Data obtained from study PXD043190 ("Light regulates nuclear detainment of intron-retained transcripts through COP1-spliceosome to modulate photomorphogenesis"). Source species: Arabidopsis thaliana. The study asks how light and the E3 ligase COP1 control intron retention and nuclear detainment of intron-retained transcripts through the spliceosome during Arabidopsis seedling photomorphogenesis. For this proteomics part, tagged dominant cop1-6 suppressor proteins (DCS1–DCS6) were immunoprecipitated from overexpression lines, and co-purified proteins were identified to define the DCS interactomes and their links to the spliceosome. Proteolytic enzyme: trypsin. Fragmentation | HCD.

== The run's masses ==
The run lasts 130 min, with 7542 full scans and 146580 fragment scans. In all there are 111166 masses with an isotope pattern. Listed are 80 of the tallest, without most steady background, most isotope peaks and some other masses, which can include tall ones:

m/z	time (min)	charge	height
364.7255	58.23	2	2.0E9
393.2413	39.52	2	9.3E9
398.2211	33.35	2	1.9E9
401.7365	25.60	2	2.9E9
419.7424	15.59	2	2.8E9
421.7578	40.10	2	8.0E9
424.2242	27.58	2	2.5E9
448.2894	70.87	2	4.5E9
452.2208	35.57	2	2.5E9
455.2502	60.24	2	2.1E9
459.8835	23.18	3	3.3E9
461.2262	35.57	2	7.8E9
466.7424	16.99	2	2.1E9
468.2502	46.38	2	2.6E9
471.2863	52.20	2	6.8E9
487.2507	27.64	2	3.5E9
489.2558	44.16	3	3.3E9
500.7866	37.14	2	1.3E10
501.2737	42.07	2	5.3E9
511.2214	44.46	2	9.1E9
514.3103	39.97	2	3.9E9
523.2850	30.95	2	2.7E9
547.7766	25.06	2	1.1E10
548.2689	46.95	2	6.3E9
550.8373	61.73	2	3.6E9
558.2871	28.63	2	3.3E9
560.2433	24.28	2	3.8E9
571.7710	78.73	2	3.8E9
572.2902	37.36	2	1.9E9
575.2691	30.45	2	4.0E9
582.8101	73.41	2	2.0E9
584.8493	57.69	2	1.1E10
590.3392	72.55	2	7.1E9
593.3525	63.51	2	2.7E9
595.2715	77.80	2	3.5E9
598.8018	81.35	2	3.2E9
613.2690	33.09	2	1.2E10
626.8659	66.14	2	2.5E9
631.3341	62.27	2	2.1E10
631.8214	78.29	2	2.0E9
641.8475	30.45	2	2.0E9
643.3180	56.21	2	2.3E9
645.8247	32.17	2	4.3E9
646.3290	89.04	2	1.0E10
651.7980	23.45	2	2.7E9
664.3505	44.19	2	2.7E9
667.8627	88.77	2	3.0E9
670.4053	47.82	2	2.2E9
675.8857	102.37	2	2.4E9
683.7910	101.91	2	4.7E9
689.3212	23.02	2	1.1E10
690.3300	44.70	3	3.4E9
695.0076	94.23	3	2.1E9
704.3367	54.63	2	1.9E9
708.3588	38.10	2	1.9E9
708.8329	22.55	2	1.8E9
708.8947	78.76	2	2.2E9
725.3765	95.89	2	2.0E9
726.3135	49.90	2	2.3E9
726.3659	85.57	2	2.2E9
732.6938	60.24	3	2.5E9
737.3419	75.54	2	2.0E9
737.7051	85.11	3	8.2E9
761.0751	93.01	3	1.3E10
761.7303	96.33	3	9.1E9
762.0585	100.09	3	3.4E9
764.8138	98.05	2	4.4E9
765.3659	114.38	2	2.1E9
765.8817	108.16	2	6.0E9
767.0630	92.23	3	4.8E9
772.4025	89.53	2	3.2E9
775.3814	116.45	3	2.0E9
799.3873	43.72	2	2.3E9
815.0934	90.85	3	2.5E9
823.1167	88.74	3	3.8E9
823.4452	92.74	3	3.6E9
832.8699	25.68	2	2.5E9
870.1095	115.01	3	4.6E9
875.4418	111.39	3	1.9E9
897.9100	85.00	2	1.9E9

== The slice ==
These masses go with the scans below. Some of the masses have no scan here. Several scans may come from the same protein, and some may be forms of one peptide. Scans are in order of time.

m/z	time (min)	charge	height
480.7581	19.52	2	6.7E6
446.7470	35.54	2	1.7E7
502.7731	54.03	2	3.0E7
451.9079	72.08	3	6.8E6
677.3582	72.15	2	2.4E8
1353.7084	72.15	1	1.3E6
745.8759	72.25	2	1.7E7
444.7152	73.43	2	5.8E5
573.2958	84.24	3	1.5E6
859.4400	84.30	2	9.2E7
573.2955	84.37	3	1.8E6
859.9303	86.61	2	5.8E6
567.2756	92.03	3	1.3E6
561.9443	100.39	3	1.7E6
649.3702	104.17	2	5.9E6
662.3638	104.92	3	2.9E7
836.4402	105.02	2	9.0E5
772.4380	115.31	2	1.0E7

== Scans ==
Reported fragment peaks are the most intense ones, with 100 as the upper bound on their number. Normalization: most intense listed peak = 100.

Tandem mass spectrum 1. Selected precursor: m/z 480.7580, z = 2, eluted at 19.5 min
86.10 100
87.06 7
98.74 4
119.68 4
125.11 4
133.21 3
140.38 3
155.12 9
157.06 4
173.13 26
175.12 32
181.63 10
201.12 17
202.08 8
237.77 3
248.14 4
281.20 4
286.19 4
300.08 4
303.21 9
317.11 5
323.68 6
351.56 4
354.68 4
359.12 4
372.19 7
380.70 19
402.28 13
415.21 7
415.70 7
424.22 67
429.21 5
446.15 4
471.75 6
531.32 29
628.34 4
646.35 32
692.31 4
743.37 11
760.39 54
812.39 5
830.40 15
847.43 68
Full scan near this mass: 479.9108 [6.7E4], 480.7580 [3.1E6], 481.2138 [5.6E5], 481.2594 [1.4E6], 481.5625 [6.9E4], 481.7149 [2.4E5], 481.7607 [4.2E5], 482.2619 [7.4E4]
Likeliest peptide: LSNDEVKR (secure, 99%)
From: Protein PLASTID TRANSCRIPTIONALLY ACTIVE 16, chloroplastic (PTAC16, Q9STF2)
Fragment matches: immonium L/I 86.10, immonium N 87.06, a2+ 173.13, y1+ 175.12, b2+ 201.12, int(SN) 202.08, y2-NH3+ 286.19, y2+ 303.21, int(SND) 317.11, y5++ 323.68, int(NDE) 359.12, y6-NH3++ 372.19, y6++ 380.70, y3+ 402.28, y7-H2O++ 415.21, y7-NH3++ 415.70, y7++ 424.22, int(SNDE) 446.15, precursor-H2O++ 471.75, y4+ 531.32, y5-H2O+ 628.34, y5+ 646.35, y6-NH3+ 743.37, y6+ 760.39, y7-NH3+ 830.40, y7+ 847.43

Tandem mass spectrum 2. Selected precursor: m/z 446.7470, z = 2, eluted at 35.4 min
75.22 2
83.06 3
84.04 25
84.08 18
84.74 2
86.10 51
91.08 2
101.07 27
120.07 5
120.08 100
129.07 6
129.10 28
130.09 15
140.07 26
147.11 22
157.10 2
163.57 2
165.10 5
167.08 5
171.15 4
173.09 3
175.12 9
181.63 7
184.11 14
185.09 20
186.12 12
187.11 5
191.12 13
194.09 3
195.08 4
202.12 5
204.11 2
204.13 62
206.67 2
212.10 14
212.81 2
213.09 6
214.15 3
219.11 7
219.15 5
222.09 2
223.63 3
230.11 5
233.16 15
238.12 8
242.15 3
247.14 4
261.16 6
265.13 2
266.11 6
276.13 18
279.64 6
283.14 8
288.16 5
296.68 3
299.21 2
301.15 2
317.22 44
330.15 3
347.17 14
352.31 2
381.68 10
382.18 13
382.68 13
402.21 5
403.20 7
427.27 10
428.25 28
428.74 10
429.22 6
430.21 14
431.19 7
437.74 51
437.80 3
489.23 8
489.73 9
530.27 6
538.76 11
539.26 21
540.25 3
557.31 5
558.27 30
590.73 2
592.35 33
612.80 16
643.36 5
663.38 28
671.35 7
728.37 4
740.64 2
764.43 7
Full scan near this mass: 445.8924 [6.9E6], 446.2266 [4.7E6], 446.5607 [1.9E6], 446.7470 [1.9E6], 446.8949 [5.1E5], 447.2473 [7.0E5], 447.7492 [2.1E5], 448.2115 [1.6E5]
Likeliest peptide: QTAFQLGK (secure, 99%)
From: Protein PLASTID TRANSCRIPTIONALLY ACTIVE 16, chloroplastic (PTAC16, Q9STF2)
Fragment matches: immonium Q-NH3 84.04, immonium K-NH3 84.08, immonium L/I 86.10, a1+ 101.07, immonium F 120.08, y1-H2O+ 129.10, y1-NH3+ 130.09, y1+ 147.11, int(TA) 173.09, y2-H2O+ 186.12, y2-NH3+ 187.11, int(AF-CO) 191.12, a2+ 202.12, y2+ 204.13, b2-H2O+ 212.10, b2-NH3+ 213.09, int(QL-CO) 214.15, int(AF) 219.11, b2+ 230.11, int(QL) 242.15, int(FQ) 276.13, b3-H2O+ 283.14, y5-NH3++ 288.16, y5++ 296.68, y3-H2O+ 299.21, y3+ 317.22, int(AFQ) 347.17, y4-H2O+ 427.27, y4-NH3+ 428.25, b4-H2O+ 430.21, b4-NH3+ 431.19, precursor-H2O++ 437.74, b5-H2O+ 558.27, y5+ 592.35, y6+ 663.38, b6-H2O+ 671.35, b7-H2O+ 728.37, y7+ 764.43

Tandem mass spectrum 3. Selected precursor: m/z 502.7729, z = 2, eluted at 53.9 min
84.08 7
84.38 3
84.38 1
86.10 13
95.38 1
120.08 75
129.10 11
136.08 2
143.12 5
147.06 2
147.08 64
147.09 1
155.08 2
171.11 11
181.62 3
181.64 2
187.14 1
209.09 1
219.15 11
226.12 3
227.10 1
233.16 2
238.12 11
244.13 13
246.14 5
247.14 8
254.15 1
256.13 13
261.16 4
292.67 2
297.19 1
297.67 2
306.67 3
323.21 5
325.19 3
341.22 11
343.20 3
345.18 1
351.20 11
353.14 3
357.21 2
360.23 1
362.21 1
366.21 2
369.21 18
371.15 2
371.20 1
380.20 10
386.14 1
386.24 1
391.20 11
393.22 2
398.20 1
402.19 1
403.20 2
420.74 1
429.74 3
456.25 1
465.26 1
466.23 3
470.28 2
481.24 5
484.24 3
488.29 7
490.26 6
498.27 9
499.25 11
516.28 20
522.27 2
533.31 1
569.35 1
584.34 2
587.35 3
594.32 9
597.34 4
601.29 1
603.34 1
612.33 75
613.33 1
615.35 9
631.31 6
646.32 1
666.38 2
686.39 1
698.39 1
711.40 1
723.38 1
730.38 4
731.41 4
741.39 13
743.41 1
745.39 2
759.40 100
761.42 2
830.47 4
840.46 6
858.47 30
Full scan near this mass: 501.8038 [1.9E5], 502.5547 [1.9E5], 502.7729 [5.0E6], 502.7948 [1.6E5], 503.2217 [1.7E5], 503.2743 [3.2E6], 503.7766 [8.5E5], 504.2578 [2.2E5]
Likeliest peptide: KDPGTIFVAG (secure, 99%)
From: Protein PLASTID TRANSCRIPTIONALLY ACTIVE 16, chloroplastic (PTAC16, Q9STF2)
Fragment matches: immonium K-NH3 84.08, immonium L/I 86.10, immonium F 120.08, int(VA-CO) 143.12, y2+ 147.08, int(PG) 155.08, int(VA) 171.11, int(FV-CO) 219.15, b2-H2O+ 226.12, b2-NH3+ 227.10, int(IF-CO) 233.16, int(PGT-H2O) 238.12, b2+ 244.13, y3+ 246.14, int(FV) 247.14, int(PGT) 256.13, int(IF) 261.16, b6-H2O++ 297.67, b6++ 306.67, int(IFV) 360.23, int(TIF) 362.21, int(PGTI) 369.21, int(DPGT) 371.15, b7-H2O++ 371.20, b7++ 380.20, b4+ 398.20, b8++ 429.74, b9-H2O++ 456.25, b9++ 465.26, b5-H2O+ 481.24, b5+ 499.25, int(PGTIF) 516.28, b6-H2O+ 594.32, b6+ 612.33, int(PGTIFV) 615.35, a7+ 731.41, b7-H2O+ 741.39, y8-H2O+ 743.41, b7+ 759.40, y8+ 761.42, b8-H2O+ 840.46, b8+ 858.47

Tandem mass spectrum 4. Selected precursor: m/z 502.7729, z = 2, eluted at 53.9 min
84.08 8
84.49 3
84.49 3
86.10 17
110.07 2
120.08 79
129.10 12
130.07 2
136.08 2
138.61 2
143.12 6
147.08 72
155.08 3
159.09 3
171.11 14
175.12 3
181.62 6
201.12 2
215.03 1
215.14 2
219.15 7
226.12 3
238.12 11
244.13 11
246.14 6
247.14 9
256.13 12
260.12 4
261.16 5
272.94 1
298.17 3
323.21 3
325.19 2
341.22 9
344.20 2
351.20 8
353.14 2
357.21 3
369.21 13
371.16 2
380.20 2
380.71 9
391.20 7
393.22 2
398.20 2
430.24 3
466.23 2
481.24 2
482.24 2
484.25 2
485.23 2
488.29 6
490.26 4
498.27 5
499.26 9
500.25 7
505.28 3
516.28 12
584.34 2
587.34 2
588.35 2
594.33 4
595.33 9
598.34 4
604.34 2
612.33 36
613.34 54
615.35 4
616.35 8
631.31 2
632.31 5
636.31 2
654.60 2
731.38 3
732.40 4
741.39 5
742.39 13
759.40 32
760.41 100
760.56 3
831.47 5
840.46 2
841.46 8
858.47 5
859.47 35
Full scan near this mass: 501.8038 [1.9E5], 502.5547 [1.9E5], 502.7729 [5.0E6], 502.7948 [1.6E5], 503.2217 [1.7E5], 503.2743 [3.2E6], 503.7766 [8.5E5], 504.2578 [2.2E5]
Same precursor as scan 3 and at about the same time. Shared peaks include scan 3's b4+, b5+, b6+, b7+, b7++, b8+, y2+ and y3+.
Likeliest peptide: KDPGTIFVAG (secure, 99%)
From: Protein PLASTID TRANSCRIPTIONALLY ACTIVE 16, chloroplastic (PTAC16, Q9STF2)
Fragment matches: immonium K-NH3 84.08, immonium L/I 86.10, immonium F 120.08, y2+ 147.08, b2-H2O+ 226.12, int(PGT-H2O) 238.12, b2+ 244.13, y3+ 246.14, int(PGT) 256.13, int(PGTI) 369.21, int(DPGT) 371.16, b7++ 380.20, b4+ 398.20, b5-H2O+ 481.24, b5+ 499.26, int(PGTIF) 516.28, a6+ 584.34, b6-H2O+ 594.33, b6+ 612.33, int(PGTIFV) 615.35, b7-H2O+ 741.39, b7+ 759.40, b8-H2O+ 840.46, b8+ 858.47

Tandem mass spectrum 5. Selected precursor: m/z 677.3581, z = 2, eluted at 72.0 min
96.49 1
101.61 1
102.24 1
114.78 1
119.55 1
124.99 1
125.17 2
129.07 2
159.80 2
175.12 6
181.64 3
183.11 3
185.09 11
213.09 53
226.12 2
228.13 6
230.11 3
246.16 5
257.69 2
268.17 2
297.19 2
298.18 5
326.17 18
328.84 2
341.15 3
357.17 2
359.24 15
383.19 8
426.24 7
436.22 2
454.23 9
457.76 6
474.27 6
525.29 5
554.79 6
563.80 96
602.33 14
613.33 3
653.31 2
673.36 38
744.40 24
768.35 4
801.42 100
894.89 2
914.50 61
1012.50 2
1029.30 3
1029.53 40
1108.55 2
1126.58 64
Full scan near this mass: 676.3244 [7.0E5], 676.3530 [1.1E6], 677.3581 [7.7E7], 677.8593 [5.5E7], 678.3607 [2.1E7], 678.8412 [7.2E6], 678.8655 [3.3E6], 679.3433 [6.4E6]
Likeliest peptide: AGVPDLGAAQDLAR (secure, 99%)
From: Protein PLASTID TRANSCRIPTIONALLY ACTIVE 16, chloroplastic (PTAC16, Q9STF2)
Fragment matches: b2+ 129.07, y1+ 175.12, int(PD-CO) 185.09, int(PD) 213.09, b3+ 228.13, y2+ 246.16, int(PDL) 326.17, int(QDL) 357.17, y3+ 359.24, int(PDLG) 383.19, int(PDLGA) 454.23, y9++ 457.76, y4+ 474.27, y11-H2O++ 554.79, y11++ 563.80, y5+ 602.33, y12++ 613.33, y6+ 673.36, y7+ 744.40, y8+ 801.42, y9+ 914.50, y10-NH3+ 1012.50, y10+ 1029.53, b12+ 1108.55, y11+ 1126.58

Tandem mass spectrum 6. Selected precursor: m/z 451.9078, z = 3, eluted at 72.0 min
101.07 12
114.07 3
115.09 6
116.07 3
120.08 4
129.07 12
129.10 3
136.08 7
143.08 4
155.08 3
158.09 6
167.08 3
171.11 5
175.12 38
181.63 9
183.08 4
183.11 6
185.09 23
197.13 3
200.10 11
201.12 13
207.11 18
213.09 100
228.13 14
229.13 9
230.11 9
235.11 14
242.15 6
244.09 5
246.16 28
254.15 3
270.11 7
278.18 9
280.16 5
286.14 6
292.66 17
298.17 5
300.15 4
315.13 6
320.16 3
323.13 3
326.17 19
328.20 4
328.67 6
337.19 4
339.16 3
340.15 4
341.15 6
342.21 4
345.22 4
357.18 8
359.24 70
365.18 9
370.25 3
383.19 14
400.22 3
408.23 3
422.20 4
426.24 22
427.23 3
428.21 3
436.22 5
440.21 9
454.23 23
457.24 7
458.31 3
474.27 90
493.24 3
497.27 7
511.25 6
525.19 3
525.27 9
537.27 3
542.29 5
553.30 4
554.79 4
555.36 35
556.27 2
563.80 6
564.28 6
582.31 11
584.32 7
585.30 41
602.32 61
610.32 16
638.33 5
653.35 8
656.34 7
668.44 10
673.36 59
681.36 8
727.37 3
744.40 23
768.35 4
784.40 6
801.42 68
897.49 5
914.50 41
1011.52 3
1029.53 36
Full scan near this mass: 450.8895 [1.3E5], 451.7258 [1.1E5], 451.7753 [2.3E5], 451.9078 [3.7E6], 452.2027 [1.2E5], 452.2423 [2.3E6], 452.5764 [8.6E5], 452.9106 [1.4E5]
Same neutral mass as scan 5, in a different charge state and at about the same time. Shared peaks include scan 5's y4+, y5+, y6+, y7+, y8+, y9+, y10+ and y11++.
Likeliest peptide: AGVPDLGAAQDLAR (secure, 99%)
From: Protein PLASTID TRANSCRIPTIONALLY ACTIVE 16, chloroplastic (PTAC16, Q9STF2)
Fragment matches: a2+ 101.07, int(AA-CO) 115.09, b2+ 129.07, int(AA) 143.08, y1-NH3+ 158.09, int(LG) 171.11, y1+ 175.12, int(PD-CO) 185.09, int(VP) 197.13, int(AQ) 200.10, int(PD) 213.09, b3+ 228.13, y2-NH3+ 229.13, int(LGA) 242.15, int(QD) 244.09, y2+ 246.16, int(GVP) 254.15, int(DLG) 286.14, y5-H2O++ 292.66, int(DLA) 300.15, int(AQD) 315.13, int(PDL) 326.17, y6-NH3++ 328.67, y6++ 337.19, y3-NH3+ 342.21, int(QDL) 357.18, y3+ 359.24, int(PDLG) 383.19, b5-H2O+ 422.20, int(AQDL) 428.21, b5+ 440.21, int(PDLGA) 454.23, y4-NH3+ 457.24, y4+ 474.27, b6+ 553.30, y11-H2O++ 554.79, y11++ 563.80, y5-H2O+ 584.32, y5-NH3+ 585.30, y5+ 602.32, b7+ 610.32, y6-NH3+ 656.34, y6+ 673.36, b8+ 681.36, y7-NH3+ 727.37, y7+ 744.40, y8-NH3+ 784.40, y8+ 801.42, y9+ 914.50, y10-H2O+ 1011.52, y10+ 1029.53

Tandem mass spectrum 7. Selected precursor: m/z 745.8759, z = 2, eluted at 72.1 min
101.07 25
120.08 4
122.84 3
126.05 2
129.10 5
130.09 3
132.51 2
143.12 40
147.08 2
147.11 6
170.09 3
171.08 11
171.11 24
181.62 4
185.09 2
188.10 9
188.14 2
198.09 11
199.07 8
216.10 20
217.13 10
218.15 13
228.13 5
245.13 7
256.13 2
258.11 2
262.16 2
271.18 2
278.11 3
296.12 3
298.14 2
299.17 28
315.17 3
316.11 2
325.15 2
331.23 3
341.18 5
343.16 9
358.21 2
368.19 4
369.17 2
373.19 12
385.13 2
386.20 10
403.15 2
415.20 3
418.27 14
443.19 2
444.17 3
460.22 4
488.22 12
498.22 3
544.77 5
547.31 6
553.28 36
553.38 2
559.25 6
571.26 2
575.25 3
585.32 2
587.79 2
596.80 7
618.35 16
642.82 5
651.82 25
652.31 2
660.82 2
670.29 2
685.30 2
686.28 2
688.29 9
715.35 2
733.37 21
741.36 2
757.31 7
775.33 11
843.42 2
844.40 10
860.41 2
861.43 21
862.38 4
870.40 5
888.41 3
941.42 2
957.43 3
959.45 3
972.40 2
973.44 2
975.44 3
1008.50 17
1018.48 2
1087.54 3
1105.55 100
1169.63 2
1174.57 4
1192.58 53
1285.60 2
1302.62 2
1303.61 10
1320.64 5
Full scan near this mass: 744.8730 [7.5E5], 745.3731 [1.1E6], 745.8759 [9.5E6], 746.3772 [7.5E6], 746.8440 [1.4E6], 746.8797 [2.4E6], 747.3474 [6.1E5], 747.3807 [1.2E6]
Likeliest peptide: AVQSPFQDAESIAK (secure, 99%)
From: Protein PLASTID TRANSCRIPTIONALLY ACTIVE 16, chloroplastic (PTAC16, Q9STF2)
Fragment matches: immonium Q 101.07, immonium F 120.08, y1-H2O+ 129.10, y1-NH3+ 130.09, a2+ 143.12, y1+ 147.11, b2+ 171.11, int(SP) 185.09, int(QS-CO) 188.10, int(QS-H2O) 198.09, int(QS) 216.10, int(PF-CO) 217.13, y2+ 218.15, int(VQ) 228.13, int(PF) 245.13, a3+ 271.18, b3+ 299.17, int(VQS) 315.17, int(DAE) 316.11, y3+ 331.23, a4+ 358.21, b4-H2O+ 368.19, b4-NH3+ 369.17, int(PFQ) 373.19, b4+ 386.20, int(DAES) 403.15, y4+ 418.27, int(QDAE) 444.17, int(QSPF) 460.22, int(PFQD) 488.22, y10-NH3++ 544.77, y5+ 547.31, y10++ 553.28, int(PFQDA) 559.25, y11-H2O++ 587.79, y11++ 596.80, y6+ 618.35, y12-H2O++ 651.82, y12-NH3++ 652.31, y12++ 660.82, int(PFQDAE) 688.29, y7+ 733.37, b7-NH3+ 741.36, y8-H2O+ 843.42, y8+ 861.43, y9+ 1008.50, y10-H2O+ 1087.54, y10+ 1105.55, y11-H2O+ 1174.57, y11+ 1192.58, y12-H2O+ 1302.62, y12-NH3+ 1303.61, y12+ 1320.64

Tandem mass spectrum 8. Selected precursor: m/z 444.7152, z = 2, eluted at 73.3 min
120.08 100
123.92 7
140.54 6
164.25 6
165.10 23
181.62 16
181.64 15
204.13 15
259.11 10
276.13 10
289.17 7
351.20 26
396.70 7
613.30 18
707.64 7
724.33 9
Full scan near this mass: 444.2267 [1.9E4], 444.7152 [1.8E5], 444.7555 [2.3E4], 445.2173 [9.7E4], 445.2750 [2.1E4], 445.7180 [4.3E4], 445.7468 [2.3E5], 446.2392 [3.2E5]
Likeliest peptide: FQFDFGK (probable, 90%)
From: Protein PLASTID TRANSCRIPTIONALLY ACTIVE 16, chloroplastic (PTAC16, Q9STF2)
Fragment matches: immonium F 120.08, y2+ 204.13, b2-NH3+ 259.11, b2+ 276.13, y3+ 351.20, y5+ 613.30, y6-NH3+ 724.33

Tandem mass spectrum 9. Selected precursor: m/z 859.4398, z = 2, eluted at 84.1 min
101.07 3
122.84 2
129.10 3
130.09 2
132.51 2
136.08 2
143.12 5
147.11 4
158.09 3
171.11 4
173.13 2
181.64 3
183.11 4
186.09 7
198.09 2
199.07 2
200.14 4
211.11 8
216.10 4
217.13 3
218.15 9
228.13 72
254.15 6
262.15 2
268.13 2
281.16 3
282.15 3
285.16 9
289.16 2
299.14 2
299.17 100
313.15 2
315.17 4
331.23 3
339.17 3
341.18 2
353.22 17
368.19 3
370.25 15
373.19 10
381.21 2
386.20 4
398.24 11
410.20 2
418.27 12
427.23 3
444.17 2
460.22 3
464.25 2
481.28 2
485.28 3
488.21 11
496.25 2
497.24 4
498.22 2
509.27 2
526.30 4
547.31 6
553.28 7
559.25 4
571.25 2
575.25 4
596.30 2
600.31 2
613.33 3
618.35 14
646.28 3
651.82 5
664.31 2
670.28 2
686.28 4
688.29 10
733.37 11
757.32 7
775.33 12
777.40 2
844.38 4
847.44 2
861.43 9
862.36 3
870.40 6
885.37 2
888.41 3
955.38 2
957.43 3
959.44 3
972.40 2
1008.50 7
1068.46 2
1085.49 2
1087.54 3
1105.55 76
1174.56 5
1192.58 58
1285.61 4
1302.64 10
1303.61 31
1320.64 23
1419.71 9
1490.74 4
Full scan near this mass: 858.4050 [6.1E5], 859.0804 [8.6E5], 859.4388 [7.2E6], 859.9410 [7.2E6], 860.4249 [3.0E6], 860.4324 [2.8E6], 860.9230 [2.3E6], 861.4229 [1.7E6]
Against scan 7, this peptide measures about 227.13 Da heavier. Shared peaks include that scan's y6+, y7+, y8+, y9+, y10+, y10++, y11+ and y12+. Shifted by that mass: that scan's b2+ to 398.24 (b4+ here), b3+ to 526.30 (b5+ here), b4+ to 613.33 (b6+ here).
Likeliest peptide: LNAVQSPFQDAESIAK (secure, 99%)
From: Protein PLASTID TRANSCRIPTIONALLY ACTIVE 16, chloroplastic (PTAC16, Q9STF2)
Fragment matches: immonium Q 101.07, y1-H2O+ 129.10, y1-NH3+ 130.09, int(AV-CO) 143.12, y1+ 147.11, int(NA-CO) 158.09, int(AV) 171.11, int(NA) 186.09, int(QS-H2O) 198.09, a2+ 200.14, b2-NH3+ 211.11, int(QS) 216.10, y2+ 218.15, b2+ 228.13, b3-H2O+ 281.16, b3-NH3+ 282.15, int(NAV) 285.16, b3+ 299.17, int(QSP) 313.15, int(VQS) 315.17, y3+ 331.23, a4+ 370.25, int(PFQ) 373.19, b4-NH3+ 381.21, int(AVQS) 386.20, b4+ 398.24, y4+ 418.27, int(QDAE) 444.17, int(QSPF) 460.22, int(PFQD) 488.21, b5-NH3+ 509.27, b5+ 526.30, y5+ 547.31, y10++ 553.28, int(PFQDA) 559.25, b6-NH3+ 596.30, b6+ 613.33, y6+ 618.35, y12-H2O++ 651.82, int(PFQDAE) 688.29, y7+ 733.37, y8+ 861.43, y9+ 1008.50, y10-H2O+ 1087.54, y10+ 1105.55, y11-H2O+ 1174.56, y11+ 1192.58, y12-H2O+ 1302.64, y12-NH3+ 1303.61, y12+ 1320.64, y13+ 1419.71, y14+ 1490.74

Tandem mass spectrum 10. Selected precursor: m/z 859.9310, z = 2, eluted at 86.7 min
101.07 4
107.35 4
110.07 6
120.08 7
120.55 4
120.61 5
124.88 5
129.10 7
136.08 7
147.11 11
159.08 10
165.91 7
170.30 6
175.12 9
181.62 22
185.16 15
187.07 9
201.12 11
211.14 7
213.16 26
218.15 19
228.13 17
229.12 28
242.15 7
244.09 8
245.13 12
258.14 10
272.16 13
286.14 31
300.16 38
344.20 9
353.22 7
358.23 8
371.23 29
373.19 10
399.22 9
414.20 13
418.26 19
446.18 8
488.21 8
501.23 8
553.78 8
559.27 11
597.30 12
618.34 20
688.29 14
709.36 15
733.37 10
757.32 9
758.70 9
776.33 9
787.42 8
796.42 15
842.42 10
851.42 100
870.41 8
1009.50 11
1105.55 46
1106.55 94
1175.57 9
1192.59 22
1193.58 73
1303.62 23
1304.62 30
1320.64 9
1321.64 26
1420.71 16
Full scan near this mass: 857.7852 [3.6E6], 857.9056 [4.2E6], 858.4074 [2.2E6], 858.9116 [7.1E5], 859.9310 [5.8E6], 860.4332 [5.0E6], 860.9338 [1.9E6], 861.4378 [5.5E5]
Relative to scan 9, this peptide measures about 0.98 Da heavier. Shared peaks include scan 9's y1+, y2+, y4+, y6+, y7+, y10+ and y12+. Moved by the same mass: scan 9's b2+ to 229.12, b3+ to 300.16, b4+ to 399.22.
Likeliest peptide: LN(+0.98)AVQSPFQDAESIAK (probable, 95%)
From: Protein PLASTID TRANSCRIPTIONALLY ACTIVE 16, chloroplastic (PTAC16, Q9STF2)
Fragment matches: immonium Q 101.07, immonium F 120.08, y1-H2O+ 129.10, y1+ 147.11, a2+ 201.12, y2+ 218.15, b2+ 229.12, a3+ 272.16, int(N(+0.98)AV) 286.14, b3+ 300.16, a4+ 371.23, int(PFQ) 373.19, b4+ 399.22, int(N(+0.98)AVQ) 414.20, y4+ 418.26, int(PFQD) 488.21, y6+ 618.34, int(PFQDAE) 688.29, y7+ 733.37, precursor-NH3++ 851.42, y10+ 1105.55, y12-NH3+ 1303.62, y12-NH3+ iso1 1304.62, y12+ 1320.64

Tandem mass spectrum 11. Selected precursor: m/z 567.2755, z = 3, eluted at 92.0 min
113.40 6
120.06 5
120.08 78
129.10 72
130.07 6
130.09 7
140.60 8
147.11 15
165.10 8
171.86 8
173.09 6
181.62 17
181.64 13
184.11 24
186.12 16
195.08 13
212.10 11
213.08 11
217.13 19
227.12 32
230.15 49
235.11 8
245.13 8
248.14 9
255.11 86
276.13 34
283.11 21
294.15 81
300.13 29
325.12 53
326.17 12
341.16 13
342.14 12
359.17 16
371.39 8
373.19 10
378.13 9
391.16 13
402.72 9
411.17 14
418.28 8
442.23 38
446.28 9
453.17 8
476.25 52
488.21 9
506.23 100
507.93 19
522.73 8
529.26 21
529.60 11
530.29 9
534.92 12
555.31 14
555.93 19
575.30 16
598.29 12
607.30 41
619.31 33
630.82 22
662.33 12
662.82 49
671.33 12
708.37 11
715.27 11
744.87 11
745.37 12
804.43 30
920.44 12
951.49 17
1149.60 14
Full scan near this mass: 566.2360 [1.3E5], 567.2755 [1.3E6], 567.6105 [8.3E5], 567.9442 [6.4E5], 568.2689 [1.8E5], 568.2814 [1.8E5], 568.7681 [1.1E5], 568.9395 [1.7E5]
Likeliest peptide: NPFQFDFGKLPDM(+15.99)K (secure, 99%)
From: Protein PLASTID TRANSCRIPTIONALLY ACTIVE 16, chloroplastic (PTAC16, Q9STF2)
Fragment matches: immonium F 120.08, y1-H2O+ 129.10, y1-NH3+ 130.09, y1+ 147.11, a2+ 184.11, int(GK) 186.12, b2-NH3+ 195.08, b2+ 212.10, int(PF-CO) 217.13, y2-CH4SO+ 230.15, int(PF) 245.13, int(FQ-CO) 248.14, int(FQ) 276.13, y2+ 294.15, int(LPD) 326.17, b3-H2O+ 341.16, b3-NH3+ 342.14, b3+ 359.17, int(PFQ) 373.19, y7++ 402.72, y4-CH4SO+ 442.23, y8++ 476.25, y4-H2O+ 488.21, y4+ 506.23, y5-CH4SO+ 555.31, y10-CH4SO++ 575.30, y10-H2O++ 598.29, y10++ 607.30, y5+ 619.31, y11-H2O++ 662.33, y11-NH3++ 662.82, y11++ 671.33, y12++ 744.87, y12++ iso1 745.37, y7+ 804.43, y8+ 951.49, y10-CH4SO+ 1149.60

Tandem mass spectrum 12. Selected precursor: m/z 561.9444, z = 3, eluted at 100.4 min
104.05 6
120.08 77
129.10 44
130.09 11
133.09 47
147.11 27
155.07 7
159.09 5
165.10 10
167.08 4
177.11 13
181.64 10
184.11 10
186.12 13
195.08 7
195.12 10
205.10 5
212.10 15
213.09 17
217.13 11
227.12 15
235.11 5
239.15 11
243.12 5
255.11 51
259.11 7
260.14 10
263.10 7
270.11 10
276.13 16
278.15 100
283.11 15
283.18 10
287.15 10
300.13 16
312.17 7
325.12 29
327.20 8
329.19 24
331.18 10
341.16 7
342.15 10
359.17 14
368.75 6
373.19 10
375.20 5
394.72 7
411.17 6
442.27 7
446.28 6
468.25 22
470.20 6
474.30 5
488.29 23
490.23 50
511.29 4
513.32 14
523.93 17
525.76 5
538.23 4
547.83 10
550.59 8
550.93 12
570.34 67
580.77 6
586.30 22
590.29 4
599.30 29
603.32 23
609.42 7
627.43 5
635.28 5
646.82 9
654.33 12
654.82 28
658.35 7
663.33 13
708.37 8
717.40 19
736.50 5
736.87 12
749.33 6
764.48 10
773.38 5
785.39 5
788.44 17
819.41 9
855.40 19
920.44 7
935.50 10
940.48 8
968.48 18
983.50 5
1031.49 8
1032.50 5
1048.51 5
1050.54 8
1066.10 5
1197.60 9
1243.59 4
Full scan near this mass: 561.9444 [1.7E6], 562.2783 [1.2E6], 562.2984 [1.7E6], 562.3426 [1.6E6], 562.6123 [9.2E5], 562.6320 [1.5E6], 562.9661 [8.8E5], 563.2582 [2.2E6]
Relative to scan 11, this peptide measures about 15.99 Da lighter. Recurring here: that scan's b2+, b3+ and y1+. Moved by the same mass, divided by the ion's charge: that scan's y2+ to 278.15, y4+ to 490.23, y5+ to 603.32, y7+ to 788.44, y7++ to 394.72.
Likeliest peptide: NPFQFDFGKLPDMK (secure, 99%)
From: Protein PLASTID TRANSCRIPTIONALLY ACTIVE 16, chloroplastic (PTAC16, Q9STF2)
Fragment matches: immonium M 104.05, immonium F 120.08, y1-H2O+ 129.10, y1-NH3+ 130.09, y1+ 147.11, a2+ 184.11, int(GK) 186.12, b2-NH3+ 195.08, int(FG) 205.10, b2+ 212.10, int(PD) 213.09, int(FD-CO) 235.11, y2-H2O+ 260.14, int(FD) 263.10, int(FQ) 276.13, y2+ 278.15, a3+ 331.18, b3-H2O+ 341.16, b3-NH3+ 342.15, b3+ 359.17, int(PFQ) 373.19, y7++ 394.72, int(FGKL) 446.28, y8++ 468.25, b4-NH3+ 470.20, y4+ 490.23, y13+++ 523.93, y9++ 525.76, int(FQFD) 538.23, y10-H2O++ 590.29, y10++ 599.30, y5+ 603.32, int(PFQFD) 635.28, y11-H2O++ 654.33, y11-NH3++ 654.82, y11++ 663.33, y12++ 736.87, b6+ 749.33, y13++ 785.39, y7+ 788.44, y8+ 935.50, y9+ 1050.54, y10+ 1197.60

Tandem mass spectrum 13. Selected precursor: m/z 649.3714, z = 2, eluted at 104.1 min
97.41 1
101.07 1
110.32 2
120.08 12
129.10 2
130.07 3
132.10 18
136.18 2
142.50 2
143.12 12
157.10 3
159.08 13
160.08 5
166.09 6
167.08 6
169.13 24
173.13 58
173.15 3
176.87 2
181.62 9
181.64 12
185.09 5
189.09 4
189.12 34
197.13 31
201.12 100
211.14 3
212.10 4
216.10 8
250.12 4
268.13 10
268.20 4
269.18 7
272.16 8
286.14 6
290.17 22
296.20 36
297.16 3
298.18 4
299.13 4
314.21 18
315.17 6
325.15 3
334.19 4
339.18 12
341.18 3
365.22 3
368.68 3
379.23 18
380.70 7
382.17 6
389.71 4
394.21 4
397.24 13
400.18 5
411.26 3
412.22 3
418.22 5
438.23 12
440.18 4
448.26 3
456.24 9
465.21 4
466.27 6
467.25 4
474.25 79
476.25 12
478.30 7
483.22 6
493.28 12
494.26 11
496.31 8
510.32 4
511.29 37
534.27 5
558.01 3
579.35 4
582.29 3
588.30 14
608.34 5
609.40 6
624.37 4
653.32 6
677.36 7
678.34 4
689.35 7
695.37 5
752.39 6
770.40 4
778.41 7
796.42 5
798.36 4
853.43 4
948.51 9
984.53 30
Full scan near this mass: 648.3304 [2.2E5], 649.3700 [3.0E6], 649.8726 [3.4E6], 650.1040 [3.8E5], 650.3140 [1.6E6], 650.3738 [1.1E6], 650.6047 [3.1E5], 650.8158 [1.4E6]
Likeliest peptide: SLIPVVTNPSTGL (secure, 99%)
From: Protein PLASTID TRANSCRIPTIONALLY ACTIVE 16, chloroplastic (PTAC16, Q9STF2)
Fragment matches: y1+ 132.10, int(PS-CO) 157.10, int(TG) 159.08, int(PS-H2O) 167.08, int(PV-CO) 169.13, a2+ 173.13, int(PS) 185.09, int(ST) 189.09, y2+ 189.12, int(PV) 197.13, b2+ 201.12, int(IP) 211.14, int(NP) 212.10, int(TN) 216.10, int(PST-H2O) 268.13, y3-H2O+ 272.16, int(PST) 286.14, y3+ 290.17, b3-H2O+ 296.20, int(VTN-H2O) 297.16, int(NPS) 299.13, b3+ 314.21, int(VTN) 315.17, int(PVVT) 397.24, int(TNPS) 400.18, b4+ 411.26, int(VTNP) 412.22, y5-H2O+ 456.24, y5+ 474.25, b5+ 510.32, int(PVVTN) 511.29, y6+ 588.30, int(PVVTNP) 608.34, b6+ 609.40, y7+ 689.35, y8-H2O+ 770.40, y10+ 984.53

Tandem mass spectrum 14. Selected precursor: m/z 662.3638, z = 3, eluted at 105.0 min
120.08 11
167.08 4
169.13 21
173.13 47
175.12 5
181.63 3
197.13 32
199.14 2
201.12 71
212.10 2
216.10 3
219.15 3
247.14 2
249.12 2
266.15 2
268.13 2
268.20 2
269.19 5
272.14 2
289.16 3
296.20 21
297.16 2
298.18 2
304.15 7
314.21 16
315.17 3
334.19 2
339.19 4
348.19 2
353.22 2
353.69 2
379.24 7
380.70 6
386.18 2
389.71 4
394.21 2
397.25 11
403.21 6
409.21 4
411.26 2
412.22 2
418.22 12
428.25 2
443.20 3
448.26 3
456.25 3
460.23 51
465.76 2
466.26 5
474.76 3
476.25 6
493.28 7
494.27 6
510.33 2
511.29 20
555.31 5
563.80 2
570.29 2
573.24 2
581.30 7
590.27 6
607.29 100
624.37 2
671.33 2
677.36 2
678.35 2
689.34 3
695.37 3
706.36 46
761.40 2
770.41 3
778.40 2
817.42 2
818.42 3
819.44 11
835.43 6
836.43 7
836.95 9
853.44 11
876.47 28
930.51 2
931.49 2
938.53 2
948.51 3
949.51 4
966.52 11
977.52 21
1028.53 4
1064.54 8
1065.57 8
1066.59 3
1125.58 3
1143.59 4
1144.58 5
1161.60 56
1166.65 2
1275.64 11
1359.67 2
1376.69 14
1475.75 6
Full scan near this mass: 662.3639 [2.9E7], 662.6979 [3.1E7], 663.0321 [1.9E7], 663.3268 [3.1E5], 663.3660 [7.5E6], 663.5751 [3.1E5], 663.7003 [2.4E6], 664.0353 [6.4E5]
Relative to scan 13, this peptide measures about 687.34 Da heavier. The peaks in common include that scan's b2+, b3+, b4+ and b5+. Shifted by that mass: scan 13's y1+ to 819.44 (y7+ here), y2+ to 876.47 (y8+ here), y3+ to 977.52 (y9+ here), y5+ to 1161.60 (y11+ here), y6+ to 1275.64 (y12+ here).
Likeliest peptide: SLIPVVTNPSTGLVFGNNR (secure, 99%)
From: Protein PLASTID TRANSCRIPTIONALLY ACTIVE 16, chloroplastic (PTAC16, Q9STF2)
Fragment matches: immonium F 120.08, int(PV-CO) 169.13, a2+ 173.13, y1+ 175.12, int(PV) 197.13, int(VV) 199.14, b2+ 201.12, int(NP) 212.10, int(TN) 216.10, int(VF-CO) 219.15, int(VF) 247.14, y2-NH3+ 272.14, y2+ 289.16, b3-H2O+ 296.20, int(VTN-H2O) 297.16, y5++ 304.15, b3+ 314.21, int(VTN) 315.17, y6++ 353.69, y3-NH3+ 386.18, int(PVVT) 397.25, y3+ 403.21, b4+ 411.26, int(VTNP) 412.22, y4-NH3+ 443.20, int(PSTGL) 456.25, y4+ 460.23, b5+ 510.33, int(PVVTN) 511.29, int(PSTGLV) 555.31, y11++ 581.30, y5-NH3+ 590.27, y5+ 607.29, y6-NH3+ 689.34, y6+ 706.36, y7+ 819.44, y8+ 876.47, y9+ 977.52, y10+ 1064.54, y11-H2O+ 1143.59, y11-NH3+ 1144.58, y11+ 1161.60, b12+ 1166.65, y12+ 1275.64, y13-NH3+ 1359.67, y13+ 1376.69, y14+ 1475.75

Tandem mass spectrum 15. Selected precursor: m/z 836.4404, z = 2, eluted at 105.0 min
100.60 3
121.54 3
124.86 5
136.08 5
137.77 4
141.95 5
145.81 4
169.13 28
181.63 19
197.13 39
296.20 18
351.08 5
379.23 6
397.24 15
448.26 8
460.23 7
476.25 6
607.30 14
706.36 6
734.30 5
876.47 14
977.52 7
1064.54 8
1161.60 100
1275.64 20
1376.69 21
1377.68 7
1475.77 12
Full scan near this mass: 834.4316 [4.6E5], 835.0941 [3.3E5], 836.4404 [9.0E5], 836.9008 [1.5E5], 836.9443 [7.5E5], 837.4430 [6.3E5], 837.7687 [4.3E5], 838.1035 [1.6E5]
Relative to scan 14, this peptide measures about 313.20 Da lighter. Recurring here: scan 14's y6+, y8+, y9+, y10+, y11+, y12+, y13+ and y14+. Shifted by that mass: scan 14's b5+ to 197.13 (b2+ here).
Likeliest peptide: PVVTNPSTGLVFGNNR (secure, 99%)
From: Protein PLASTID TRANSCRIPTIONALLY ACTIVE 16, chloroplastic (PTAC16, Q9STF2)
Fragment matches: a2+ 169.13, b2+ 197.13, b3+ 296.20, b4-H2O+ 379.23, b4+ 397.24, y4+ 460.23, y5+ 607.30, y6+ 706.36, y8+ 876.47, y9+ 977.52, y10+ 1064.54, y11+ 1161.60, y12+ 1275.64, y13+ 1376.69, y14+ 1475.77

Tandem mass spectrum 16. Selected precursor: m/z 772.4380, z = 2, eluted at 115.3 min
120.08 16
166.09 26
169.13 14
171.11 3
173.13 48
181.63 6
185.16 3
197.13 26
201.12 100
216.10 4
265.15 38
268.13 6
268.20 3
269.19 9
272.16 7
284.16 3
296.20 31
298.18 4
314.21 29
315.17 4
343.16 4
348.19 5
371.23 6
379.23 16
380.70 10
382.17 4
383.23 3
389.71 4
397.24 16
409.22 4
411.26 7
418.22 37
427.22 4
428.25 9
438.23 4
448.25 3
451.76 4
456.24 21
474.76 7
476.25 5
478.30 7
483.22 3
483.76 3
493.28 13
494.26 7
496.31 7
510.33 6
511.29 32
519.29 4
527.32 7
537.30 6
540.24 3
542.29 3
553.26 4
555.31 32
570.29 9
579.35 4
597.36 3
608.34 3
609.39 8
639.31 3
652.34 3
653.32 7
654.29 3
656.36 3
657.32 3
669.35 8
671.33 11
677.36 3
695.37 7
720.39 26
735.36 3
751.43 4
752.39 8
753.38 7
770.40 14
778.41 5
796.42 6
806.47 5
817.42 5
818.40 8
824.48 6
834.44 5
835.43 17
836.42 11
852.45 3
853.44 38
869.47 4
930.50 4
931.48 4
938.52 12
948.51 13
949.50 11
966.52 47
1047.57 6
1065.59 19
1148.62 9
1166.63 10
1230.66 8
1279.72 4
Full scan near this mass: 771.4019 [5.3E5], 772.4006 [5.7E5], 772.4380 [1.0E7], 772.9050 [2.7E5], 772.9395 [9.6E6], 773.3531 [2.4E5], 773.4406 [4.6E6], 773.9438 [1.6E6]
Against scan 13, the neutral mass is about 246.13 Da heavier. Shared peaks include scan 13's b2+, b3+, b4+, b5+ and b6+. Moved by the same mass: scan 13's y5+ to 720.39 (y7+ here), y6+ to 834.44 (y8+ here), y10+ to 1230.66 (y12+ here).
Likeliest peptide: SLIPVVTNPSTGLVF (secure, 99%)
From: Protein PLASTID TRANSCRIPTIONALLY ACTIVE 16, chloroplastic (PTAC16, Q9STF2)
Fragment matches: immonium F 120.08, y1+ 166.09, a2+ 173.13, b2+ 201.12, y2+ 265.15, int(TGL) 272.16, b3-H2O+ 296.20, b3+ 314.21, int(VTN) 315.17, int(PSTG) 343.16, int(TGLV) 371.23, int(PVVT) 397.24, b4+ 411.26, int(PSTGL) 456.24, b5+ 510.33, int(PVVTN) 511.29, int(PSTGLV) 555.31, int(PVVTNP) 608.34, b6+ 609.39, y7+ 720.39, b8-H2O+ 806.47, y8+ 834.44, b12-H2O+ 1148.62, b12+ 1166.63, y12+ 1230.66, b13+ 1279.72

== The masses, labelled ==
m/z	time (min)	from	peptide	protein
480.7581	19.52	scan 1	LSNDEVKR	PTAC16
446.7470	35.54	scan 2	QTAFQLGK	PTAC16
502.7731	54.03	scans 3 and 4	KDPGTIFVAG	PTAC16
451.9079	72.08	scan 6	AGVPDLGAAQDLAR	PTAC16
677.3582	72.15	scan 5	AGVPDLGAAQDLAR	PTAC16
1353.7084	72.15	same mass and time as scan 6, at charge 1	AGVPDLGAAQDLAR	PTAC16
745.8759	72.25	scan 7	AVQSPFQDAESIAK	PTAC16
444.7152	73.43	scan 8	FQFDFGK	PTAC16
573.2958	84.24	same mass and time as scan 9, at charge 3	LNAVQSPFQDAESIAK	PTAC16
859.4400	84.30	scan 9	LNAVQSPFQDAESIAK	PTAC16
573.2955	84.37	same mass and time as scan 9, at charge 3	LNAVQSPFQDAESIAK	PTAC16
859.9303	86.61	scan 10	LN(+0.98)AVQSPFQDAESIAK	PTAC16
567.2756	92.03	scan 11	NPFQFDFGKLPDM(+15.99)K	PTAC16
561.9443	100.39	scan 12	NPFQFDFGKLPDMK	PTAC16
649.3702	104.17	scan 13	SLIPVVTNPSTGL	PTAC16
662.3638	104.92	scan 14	SLIPVVTNPSTGLVFGNNR	PTAC16
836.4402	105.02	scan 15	PVVTNPSTGLVFGNNR	PTAC16
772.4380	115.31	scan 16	SLIPVVTNPSTGLVF	PTAC16

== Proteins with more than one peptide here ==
- Scans 1, 2, 3, 4, 5, 6, 7, 8, 9, 10, 11, 12, 13, 14, 15 and 16: 12 peptides of Protein PLASTID TRANSCRIPTIONALLY ACTIVE 16, chloroplastic (PTAC16, Q9STF2). These scans cover residues 33-40, 55-87, 89-98, 120-133 and 141-164 of its 510 residues.